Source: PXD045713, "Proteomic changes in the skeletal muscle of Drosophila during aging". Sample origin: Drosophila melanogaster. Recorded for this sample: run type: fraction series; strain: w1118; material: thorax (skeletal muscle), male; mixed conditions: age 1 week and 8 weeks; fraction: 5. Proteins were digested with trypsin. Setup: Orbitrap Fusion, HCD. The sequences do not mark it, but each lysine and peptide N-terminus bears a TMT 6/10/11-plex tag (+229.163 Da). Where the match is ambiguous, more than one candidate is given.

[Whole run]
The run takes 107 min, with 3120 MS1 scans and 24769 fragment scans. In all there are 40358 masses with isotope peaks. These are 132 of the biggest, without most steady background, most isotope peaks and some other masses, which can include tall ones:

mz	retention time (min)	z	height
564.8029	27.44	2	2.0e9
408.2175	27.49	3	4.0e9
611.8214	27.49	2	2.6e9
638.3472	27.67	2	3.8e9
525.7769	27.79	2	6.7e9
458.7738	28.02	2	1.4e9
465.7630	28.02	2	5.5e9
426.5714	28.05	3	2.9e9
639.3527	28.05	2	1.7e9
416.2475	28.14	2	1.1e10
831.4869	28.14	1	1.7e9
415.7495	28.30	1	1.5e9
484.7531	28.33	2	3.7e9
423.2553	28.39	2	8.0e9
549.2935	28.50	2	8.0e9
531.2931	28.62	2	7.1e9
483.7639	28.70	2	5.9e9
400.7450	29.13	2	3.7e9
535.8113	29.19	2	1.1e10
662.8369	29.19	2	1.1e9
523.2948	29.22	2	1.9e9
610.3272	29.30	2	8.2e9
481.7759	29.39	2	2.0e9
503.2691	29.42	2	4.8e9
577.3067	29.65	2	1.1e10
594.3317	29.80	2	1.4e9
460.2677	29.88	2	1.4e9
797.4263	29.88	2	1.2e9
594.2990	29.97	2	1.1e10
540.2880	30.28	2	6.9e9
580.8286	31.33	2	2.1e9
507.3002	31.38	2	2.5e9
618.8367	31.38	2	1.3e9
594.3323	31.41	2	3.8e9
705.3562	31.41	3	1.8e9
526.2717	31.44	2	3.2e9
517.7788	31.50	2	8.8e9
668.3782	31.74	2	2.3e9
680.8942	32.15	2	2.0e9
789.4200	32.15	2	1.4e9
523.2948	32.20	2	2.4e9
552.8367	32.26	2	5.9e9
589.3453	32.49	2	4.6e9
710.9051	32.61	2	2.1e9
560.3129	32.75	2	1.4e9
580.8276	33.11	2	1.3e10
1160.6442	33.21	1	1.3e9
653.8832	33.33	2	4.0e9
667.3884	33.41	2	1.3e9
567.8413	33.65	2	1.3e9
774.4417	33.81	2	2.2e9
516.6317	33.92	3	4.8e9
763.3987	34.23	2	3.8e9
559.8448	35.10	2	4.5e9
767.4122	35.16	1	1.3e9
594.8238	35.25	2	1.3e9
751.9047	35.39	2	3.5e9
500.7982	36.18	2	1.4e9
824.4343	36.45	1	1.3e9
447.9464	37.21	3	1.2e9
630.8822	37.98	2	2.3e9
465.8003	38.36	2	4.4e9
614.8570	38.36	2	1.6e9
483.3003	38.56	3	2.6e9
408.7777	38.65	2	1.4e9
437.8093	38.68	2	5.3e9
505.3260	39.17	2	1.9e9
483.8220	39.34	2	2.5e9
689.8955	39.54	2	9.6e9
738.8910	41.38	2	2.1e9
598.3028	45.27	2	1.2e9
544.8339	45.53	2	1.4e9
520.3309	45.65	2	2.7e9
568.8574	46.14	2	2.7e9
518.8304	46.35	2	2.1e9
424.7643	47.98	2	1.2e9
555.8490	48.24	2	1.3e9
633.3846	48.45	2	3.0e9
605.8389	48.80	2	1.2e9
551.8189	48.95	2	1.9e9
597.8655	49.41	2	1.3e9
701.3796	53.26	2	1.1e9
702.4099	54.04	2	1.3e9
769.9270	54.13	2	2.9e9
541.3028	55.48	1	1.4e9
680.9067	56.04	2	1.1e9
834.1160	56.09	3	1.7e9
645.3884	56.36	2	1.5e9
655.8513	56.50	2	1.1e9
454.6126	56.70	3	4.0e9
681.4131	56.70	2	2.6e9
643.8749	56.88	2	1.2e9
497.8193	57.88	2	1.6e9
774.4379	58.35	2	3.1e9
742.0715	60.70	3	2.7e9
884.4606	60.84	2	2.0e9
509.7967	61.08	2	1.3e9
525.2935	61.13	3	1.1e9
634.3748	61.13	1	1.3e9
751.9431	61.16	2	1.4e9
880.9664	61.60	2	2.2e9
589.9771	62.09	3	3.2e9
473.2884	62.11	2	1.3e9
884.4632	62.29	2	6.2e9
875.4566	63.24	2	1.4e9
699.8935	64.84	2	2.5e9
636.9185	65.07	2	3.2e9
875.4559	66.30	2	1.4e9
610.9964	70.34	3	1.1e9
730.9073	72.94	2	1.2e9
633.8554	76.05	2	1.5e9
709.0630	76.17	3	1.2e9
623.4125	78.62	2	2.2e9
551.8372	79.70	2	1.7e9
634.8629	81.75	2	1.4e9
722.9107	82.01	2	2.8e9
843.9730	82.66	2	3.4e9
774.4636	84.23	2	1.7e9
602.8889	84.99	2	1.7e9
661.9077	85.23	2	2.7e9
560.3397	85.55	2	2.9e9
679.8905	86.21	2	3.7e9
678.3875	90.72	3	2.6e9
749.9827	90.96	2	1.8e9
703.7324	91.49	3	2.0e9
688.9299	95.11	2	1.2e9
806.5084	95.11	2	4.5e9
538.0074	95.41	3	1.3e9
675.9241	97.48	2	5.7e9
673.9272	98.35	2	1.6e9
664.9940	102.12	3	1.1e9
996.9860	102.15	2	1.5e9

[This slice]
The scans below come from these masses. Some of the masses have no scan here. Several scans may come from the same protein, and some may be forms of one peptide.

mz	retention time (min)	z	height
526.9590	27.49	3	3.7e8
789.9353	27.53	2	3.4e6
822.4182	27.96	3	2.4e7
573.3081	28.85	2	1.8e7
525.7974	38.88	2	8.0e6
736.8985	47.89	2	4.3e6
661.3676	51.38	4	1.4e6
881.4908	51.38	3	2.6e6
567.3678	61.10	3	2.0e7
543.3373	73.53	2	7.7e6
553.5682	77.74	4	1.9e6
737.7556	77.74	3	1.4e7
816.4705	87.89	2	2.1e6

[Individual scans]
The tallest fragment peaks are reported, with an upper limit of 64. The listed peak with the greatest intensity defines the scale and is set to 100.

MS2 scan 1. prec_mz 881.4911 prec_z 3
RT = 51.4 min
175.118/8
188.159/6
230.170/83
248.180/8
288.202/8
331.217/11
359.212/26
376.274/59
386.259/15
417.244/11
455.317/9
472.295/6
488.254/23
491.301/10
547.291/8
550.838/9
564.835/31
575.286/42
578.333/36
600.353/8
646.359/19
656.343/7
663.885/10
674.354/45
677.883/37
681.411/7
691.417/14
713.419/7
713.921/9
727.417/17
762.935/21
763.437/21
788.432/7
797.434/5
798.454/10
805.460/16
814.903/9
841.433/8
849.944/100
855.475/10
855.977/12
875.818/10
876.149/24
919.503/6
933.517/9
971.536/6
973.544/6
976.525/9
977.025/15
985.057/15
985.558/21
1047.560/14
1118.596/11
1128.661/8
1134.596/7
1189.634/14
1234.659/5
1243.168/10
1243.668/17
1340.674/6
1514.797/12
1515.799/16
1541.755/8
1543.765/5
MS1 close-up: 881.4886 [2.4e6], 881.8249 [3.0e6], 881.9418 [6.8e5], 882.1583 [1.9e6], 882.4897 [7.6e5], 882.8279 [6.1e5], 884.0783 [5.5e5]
Annotation:
376.274,y1
491.301,y2
578.333,y3
691.417,y4
805.460,y5
933.517,y6
1047.560,y7
1118.596,y8
1189.634,y9
1514.797,y12
985.057,y14^2+
359.212,b1
488.254,b2
575.286,b3
674.354,b4
1128.661,b6
564.835,b6^2+
677.883,b8^2+
727.417,b9^2+
762.935,b10^2+
798.454,b11^2+
855.475,b12^2+
919.503,b13^2+
976.525,b14^2+
788.432,y5-17
656.343,b4-18
331.217,a1
547.291,a3
646.359,a4
875.818,prec-17^3+
455.317,internal-PK
681.411,internal-PKPE
230.170,intact tag
763.437,b10^2+ M+1
855.977,b12^2+ M+1
876.149,prec-17^3+ M+1
977.025,b14^2+ M+1
985.558,y14^2+ M+1
1515.799,y12 M+1
Peptide candidates:
1. EESVPKPEVAANQNISDK (firm)

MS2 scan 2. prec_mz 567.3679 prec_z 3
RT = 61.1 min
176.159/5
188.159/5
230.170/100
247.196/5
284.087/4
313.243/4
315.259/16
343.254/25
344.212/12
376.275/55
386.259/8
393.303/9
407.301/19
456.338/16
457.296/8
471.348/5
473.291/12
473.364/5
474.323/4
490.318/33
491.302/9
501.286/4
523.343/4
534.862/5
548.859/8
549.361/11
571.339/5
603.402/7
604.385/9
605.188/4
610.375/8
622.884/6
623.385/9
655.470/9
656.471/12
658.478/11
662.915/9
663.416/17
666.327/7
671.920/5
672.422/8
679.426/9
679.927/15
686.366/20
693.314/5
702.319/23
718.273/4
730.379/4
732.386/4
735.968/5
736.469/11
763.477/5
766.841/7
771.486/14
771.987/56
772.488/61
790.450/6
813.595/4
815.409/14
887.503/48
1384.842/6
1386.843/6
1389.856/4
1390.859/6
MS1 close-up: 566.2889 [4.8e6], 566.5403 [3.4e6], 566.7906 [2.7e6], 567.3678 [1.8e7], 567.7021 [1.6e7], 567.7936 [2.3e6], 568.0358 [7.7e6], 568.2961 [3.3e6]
Annotation:
376.275,y1
491.302,y2
604.385,y3
790.450,y5
887.503,y6
622.884,y7^2+
679.426,y8^2+
343.254,b1
456.338,b2
813.595,b3
407.301,b3^2+
548.859,b6^2+
662.915,b8^2+
473.291,y2-18
315.259,a1
230.170,intact tag
623.385,y7^2+ M+1
Peptide candidates:
1. ILKPGEIDK (firm)

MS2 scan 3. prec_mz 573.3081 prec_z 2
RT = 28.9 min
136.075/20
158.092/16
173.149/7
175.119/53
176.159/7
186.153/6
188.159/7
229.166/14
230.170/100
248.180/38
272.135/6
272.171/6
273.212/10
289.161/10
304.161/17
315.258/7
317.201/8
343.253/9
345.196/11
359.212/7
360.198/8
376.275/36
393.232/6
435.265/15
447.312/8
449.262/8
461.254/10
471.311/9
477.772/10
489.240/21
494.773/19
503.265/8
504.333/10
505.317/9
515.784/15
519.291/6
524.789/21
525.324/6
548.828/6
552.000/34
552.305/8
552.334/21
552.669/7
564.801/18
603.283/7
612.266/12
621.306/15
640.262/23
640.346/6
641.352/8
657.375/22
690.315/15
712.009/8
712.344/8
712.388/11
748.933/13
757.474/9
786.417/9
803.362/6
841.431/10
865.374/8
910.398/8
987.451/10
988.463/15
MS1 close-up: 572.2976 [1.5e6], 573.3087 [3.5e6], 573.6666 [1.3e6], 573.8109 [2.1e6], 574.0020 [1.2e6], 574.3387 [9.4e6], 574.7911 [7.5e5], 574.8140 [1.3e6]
Annotation:
175.119,y1
360.198,y3
489.240,y4
803.362,y7
343.253,b1
471.311,b2
657.375,b4
786.417,b5
158.092,y1-17
525.324,b3-17
640.346,b4-17
315.258,a1
230.170,intact tag
Peptide candidates:
1. LQADEQGR (good)

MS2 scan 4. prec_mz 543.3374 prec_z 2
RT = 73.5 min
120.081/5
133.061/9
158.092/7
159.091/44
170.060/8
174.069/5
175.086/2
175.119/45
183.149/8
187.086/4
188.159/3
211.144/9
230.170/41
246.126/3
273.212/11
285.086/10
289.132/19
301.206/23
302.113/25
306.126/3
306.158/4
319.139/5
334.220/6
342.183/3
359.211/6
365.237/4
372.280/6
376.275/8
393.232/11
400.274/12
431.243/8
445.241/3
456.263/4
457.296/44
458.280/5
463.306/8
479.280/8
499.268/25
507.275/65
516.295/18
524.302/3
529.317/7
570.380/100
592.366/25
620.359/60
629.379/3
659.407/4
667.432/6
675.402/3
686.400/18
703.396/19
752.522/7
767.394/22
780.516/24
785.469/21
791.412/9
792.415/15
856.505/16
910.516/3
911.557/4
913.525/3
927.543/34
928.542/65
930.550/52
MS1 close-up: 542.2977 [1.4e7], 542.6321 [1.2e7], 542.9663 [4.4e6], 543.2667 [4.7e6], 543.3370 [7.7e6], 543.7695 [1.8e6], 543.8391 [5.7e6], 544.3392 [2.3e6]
Annotation:
175.119,y1
306.158,y2
516.295,y4
629.379,y5
686.400,y6
785.469,y7
301.206,b1
400.274,b2
457.296,b3
570.380,b4
667.432,b5
780.516,b6
911.557,b7
158.092,y1-17
289.132,y2-17
499.268,y4-17
273.212,a1
372.280,a2
752.522,a6
342.183,internal-PIM
230.170,intact tag
Peptide candidates:
1. AVGIPIMR (firm)

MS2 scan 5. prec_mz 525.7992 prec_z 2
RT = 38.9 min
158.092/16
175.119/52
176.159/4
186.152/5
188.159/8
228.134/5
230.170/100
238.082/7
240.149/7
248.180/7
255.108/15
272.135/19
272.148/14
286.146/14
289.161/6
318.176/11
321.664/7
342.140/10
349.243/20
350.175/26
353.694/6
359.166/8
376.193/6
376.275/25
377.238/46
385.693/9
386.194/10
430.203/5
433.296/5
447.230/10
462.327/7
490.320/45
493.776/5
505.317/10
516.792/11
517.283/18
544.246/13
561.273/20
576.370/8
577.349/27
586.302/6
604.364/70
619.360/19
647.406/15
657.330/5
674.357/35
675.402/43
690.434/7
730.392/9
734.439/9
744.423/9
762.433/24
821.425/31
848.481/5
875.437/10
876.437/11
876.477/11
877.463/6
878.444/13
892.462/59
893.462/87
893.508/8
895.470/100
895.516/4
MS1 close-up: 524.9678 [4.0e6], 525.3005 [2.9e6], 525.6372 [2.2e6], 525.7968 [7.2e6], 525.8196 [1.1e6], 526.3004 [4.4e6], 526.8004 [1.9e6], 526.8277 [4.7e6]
Annotation:
175.119,y1
289.161,y2
376.193,y3
447.230,y4
561.273,y5
674.357,y6
377.238,b1
490.320,b2
604.364,b3
675.402,b4
762.433,b5
876.477,b6
158.092,y1-17
272.135,y2-17
359.166,y3-17
430.203,y4-17
544.246,y5-17
657.330,y6-17
744.423,b5-18
349.243,a1
462.327,a2
576.370,a3
647.406,a4
734.439,a5
848.481,a6
516.792,prec-18^2+
517.283,prec-17^2+
228.134,internal-LN
230.170,intact tag
Peptide candidates:
1. FLNASNR (firm)

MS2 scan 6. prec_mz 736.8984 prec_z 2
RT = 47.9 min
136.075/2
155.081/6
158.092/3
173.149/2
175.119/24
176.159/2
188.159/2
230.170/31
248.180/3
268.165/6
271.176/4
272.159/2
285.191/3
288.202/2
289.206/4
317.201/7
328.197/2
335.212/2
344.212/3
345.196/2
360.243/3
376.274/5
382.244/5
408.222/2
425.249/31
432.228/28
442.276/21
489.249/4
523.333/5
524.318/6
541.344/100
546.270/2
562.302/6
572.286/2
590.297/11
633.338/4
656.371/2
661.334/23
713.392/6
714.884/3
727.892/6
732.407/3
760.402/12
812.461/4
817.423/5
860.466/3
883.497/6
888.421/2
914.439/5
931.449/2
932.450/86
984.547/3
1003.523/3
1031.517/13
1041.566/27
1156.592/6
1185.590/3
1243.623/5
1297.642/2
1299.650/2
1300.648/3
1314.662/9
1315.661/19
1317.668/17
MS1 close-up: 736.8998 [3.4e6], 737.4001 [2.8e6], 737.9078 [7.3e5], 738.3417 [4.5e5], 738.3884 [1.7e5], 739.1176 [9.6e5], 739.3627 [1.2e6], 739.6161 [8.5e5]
Annotation:
175.119,y1
288.202,y2
442.276,y4
541.344,y5
656.371,y6
713.392,y7
812.461,y8
883.497,y9
984.547,y10
1041.566,y11
1156.592,y12
317.201,b1
432.228,b2
489.249,b3
590.297,b4
661.334,b5
760.402,b6
817.423,b7
932.450,b8
1031.517,b9
1185.590,b11
158.092,y1-17
271.176,y2-17
328.197,y3-17
425.249,y4-17
524.318,y5-17
572.286,b4-18
914.439,b8-18
289.206,a1
562.302,a4
633.338,a5
732.407,a6
1003.523,a9
727.892,prec-18^2+
155.081,internal-PG
268.165,internal-PGL
272.159,internal-TAV
230.170,intact tag
Peptide candidates:
1. SDGTAVGDVPGLR (firm)

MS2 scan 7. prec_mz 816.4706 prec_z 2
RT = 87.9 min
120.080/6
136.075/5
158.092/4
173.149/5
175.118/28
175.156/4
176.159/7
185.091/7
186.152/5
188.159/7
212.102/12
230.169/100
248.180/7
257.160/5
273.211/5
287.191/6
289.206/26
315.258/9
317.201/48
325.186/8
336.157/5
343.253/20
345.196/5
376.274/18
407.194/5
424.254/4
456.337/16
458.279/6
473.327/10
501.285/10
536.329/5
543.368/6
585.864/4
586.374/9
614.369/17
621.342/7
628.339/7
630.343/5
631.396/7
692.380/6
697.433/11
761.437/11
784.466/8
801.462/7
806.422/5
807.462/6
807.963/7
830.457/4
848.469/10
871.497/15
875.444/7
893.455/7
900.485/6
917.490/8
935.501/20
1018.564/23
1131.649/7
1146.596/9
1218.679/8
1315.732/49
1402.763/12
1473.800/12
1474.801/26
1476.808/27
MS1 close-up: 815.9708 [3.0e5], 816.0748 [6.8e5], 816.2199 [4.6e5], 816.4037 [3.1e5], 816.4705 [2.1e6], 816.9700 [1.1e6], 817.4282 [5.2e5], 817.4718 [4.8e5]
Annotation:
175.118,y1
697.433,y6
784.466,y7
871.497,y8
1018.564,y9
1131.649,y10
1218.679,y11
1315.732,y12
317.201,b1
501.285,b3
614.369,b4
761.437,b5
848.469,b6
935.501,b7
1146.596,b9
158.092,y1-17
257.160,y2-17
830.457,b6-18
917.490,b7-18
289.206,a1
586.374,a4
807.462,prec-18^2+
185.091,internal-PS
212.102,internal-PN
325.186,internal-PNL
424.254,internal-PNLV
120.080,imm F
230.169,intact tag
807.963,prec-18^2+ M+1
Peptide candidates:
1. SPSIFSSPNLVVR (firm)

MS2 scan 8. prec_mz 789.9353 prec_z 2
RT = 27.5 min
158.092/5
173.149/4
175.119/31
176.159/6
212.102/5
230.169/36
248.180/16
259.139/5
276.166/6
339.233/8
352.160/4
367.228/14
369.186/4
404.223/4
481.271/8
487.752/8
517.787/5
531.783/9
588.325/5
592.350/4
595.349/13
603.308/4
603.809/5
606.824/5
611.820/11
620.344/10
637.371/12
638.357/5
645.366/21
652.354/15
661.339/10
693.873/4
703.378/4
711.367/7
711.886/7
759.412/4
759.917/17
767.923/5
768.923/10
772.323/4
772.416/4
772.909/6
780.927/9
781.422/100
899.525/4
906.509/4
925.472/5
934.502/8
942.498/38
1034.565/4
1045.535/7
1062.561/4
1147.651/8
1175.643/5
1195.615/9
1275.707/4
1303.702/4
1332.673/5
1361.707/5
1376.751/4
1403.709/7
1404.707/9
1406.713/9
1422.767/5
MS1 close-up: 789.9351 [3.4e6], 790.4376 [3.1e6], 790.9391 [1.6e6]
Annotation:
175.119,y1
276.166,y2
404.223,y3
645.366,y6
942.498,y9
606.824,y11^2+
367.228,b1
481.271,b2
637.371,b3
934.502,b6
1062.561,b8
531.783,b8^2+
1175.643,b9
588.325,b9^2+
1303.702,b10
652.354,b10^2+
158.092,y1-17
259.139,y2-17
925.472,y9-17
1195.615,y11-17
620.344,b3-17
487.752,b7-17^2+
1045.535,b8-17
693.873,b11-18^2+
339.233,a1
906.509,a6
1034.565,a8
1147.651,a9
1275.707,a10
780.927,prec-18^2+
781.422,prec-17^2+
230.169,intact tag
Peptide candidates:
1. HNRPAEGALQTR (firm)

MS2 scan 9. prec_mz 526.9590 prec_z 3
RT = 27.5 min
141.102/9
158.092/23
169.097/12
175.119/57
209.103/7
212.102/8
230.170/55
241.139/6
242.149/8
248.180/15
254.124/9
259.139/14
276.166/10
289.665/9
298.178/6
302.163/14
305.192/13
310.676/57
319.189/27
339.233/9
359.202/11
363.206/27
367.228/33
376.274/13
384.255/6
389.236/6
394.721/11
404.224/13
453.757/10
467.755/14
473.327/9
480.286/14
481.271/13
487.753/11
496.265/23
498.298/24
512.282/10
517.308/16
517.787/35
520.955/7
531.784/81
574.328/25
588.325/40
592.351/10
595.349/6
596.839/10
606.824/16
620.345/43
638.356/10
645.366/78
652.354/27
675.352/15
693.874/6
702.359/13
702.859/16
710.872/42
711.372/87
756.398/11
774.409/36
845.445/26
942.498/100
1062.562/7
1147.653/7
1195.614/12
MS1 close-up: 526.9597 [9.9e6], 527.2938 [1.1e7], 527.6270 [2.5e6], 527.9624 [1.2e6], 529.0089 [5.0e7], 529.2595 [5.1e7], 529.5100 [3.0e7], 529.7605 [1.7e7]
The same neutral mass as scan 8, at another charge and at about the same time. Shared peaks include scan 8's b9^2+, b10^2+, y1, y2, y3, y6, y9 and y11^2+.
Annotation:
175.119,y1
276.166,y2
404.224,y3
517.308,y4
645.366,y6
774.409,y7
845.445,y8
942.498,y9
606.824,y11^2+
367.228,b1
481.271,b2
241.139,b2^2+
319.189,b3^2+
467.755,b6^2+
496.265,b7^2+
1062.562,b8
531.784,b8^2+
588.325,b9^2+
652.354,b10^2+
158.092,y1-17
259.139,y2-17
756.398,y7-18
1195.614,y11-17
620.345,b3-17
310.676,b3-17^2+
359.202,b4-17^2+
394.721,b5-17^2+
487.753,b7-17^2+
693.874,b11-18^2+
339.233,a1
520.955,prec-18^3+
141.102,internal-PA-28
169.097,internal-PA
242.149,internal-LQ
230.170,intact tag
Peptide candidates:
1. HNRPAEGALQTR (firm)

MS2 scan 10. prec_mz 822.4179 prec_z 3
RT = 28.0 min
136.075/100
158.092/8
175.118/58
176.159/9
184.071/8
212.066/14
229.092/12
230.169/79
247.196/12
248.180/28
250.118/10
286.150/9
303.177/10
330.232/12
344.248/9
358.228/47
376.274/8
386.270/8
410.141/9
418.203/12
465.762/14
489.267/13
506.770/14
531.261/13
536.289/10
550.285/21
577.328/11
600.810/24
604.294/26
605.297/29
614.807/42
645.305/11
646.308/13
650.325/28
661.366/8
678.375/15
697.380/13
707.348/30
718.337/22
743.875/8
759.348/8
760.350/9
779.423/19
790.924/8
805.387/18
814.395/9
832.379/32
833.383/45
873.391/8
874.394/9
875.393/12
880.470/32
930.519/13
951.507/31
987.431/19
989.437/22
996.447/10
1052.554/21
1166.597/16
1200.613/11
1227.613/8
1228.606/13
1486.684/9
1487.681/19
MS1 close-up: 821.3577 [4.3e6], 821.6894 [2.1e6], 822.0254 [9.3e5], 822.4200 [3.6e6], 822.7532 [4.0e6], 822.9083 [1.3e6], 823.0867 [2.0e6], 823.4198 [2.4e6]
Annotation:
175.118,y1
577.328,y5
678.375,y6
779.423,y7
880.470,y8
951.507,y9
1052.554,y10
1166.597,y11
386.270,b1
506.770,b9^2+
550.285,b10^2+
1228.606,b11
614.807,b11^2+
650.325,b12^2+
707.348,b13^2+
158.092,y1-17
697.380,b5-17
1200.613,a11
230.169,intact tag
Peptide candidates:
1. RPGSSPGSGSEANTATTTTTSIR (firm)

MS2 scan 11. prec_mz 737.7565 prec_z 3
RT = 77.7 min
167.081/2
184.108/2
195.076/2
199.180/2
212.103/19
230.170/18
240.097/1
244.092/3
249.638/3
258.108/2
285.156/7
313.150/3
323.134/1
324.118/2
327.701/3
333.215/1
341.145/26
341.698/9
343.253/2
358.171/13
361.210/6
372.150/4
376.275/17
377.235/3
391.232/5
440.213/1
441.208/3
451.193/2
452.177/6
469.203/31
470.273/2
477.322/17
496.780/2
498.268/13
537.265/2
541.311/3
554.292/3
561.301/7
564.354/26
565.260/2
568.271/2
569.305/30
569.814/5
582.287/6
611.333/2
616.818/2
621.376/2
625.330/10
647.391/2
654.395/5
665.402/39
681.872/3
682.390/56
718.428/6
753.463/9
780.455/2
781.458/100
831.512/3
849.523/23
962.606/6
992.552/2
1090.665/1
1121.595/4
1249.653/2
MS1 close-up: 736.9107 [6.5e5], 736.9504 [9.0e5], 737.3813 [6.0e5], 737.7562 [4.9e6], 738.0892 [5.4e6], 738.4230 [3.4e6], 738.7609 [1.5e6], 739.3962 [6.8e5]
Annotation:
376.275,y1
477.322,y2
564.354,y3
665.402,y4
849.523,y6
962.606,y7
1090.665,y8
361.210,b1
498.268,b2
249.638,b2^2+
569.305,b3
285.156,b3^2+
682.390,b4
341.698,b4^2+
781.458,b5
391.232,b5^2+
992.552,b7
496.780,b7^2+
1121.595,b8
561.301,b8^2+
1249.653,b9
625.330,b9^2+
681.872,b10^2+
647.391,y4-18
718.428,y5-18
831.512,y6-18
616.818,b9-17^2+
333.215,a1
470.273,a2
541.311,a3
654.395,a4
753.463,a5
184.108,internal-PN-28
212.103,internal-PN
240.097,internal-EQ-18
244.092,internal-NE
258.108,internal-EQ
323.134,internal-PNE-18
341.145,internal-PNE
372.150,internal-NEQ
440.213,internal-VPNE
469.203,internal-PNEQ
582.287,internal-PNEQL
230.170,intact tag
Peptide candidates:
1. MHALVPNEQLLATSTK (firm)

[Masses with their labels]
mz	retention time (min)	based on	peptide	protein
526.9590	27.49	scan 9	HNRPAEGALQTR	Chc
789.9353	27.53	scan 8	HNRPAEGALQTR	Chc
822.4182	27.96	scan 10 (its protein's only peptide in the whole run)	RPGSSPGSGSEANTATTTTTSIR	Nhe2 (rests on one peptide)
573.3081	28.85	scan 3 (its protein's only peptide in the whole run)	LQADEQGR	Ptpmeg (rests on one peptide)
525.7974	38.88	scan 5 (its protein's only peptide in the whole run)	FLNASNR	Nup154 (rests on one peptide)
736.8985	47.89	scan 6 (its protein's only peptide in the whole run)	SDGTAVGDVPGLR	Dscam1 (rests on one peptide)
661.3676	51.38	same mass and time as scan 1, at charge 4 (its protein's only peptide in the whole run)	EESVPKPEVAANQNISDK	RE59932p (Q9W366) (rests on one peptide)
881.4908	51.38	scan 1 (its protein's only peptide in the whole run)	EESVPKPEVAANQNISDK	RE59932p (Q9W366) (rests on one peptide)
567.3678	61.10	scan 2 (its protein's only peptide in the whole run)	ILKPGEIDK	Esyt2 (rests on one peptide)
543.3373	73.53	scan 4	AVGIPIMR	Lpin
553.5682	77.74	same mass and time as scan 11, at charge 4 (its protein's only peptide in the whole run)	MHALVPNEQLLATSTK	Marf (rests on one peptide)
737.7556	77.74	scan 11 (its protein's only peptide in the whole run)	MHALVPNEQLLATSTK	Marf (rests on one peptide)
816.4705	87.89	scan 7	SPSIFSSPNLVVR	Lpin

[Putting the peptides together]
- Scans 4 and 7: 2 peptides of phosphatidate phosphatase (Lpin, Q8SXP0). These scans cover residues 594-606 and 943-950 of its 1089 residues.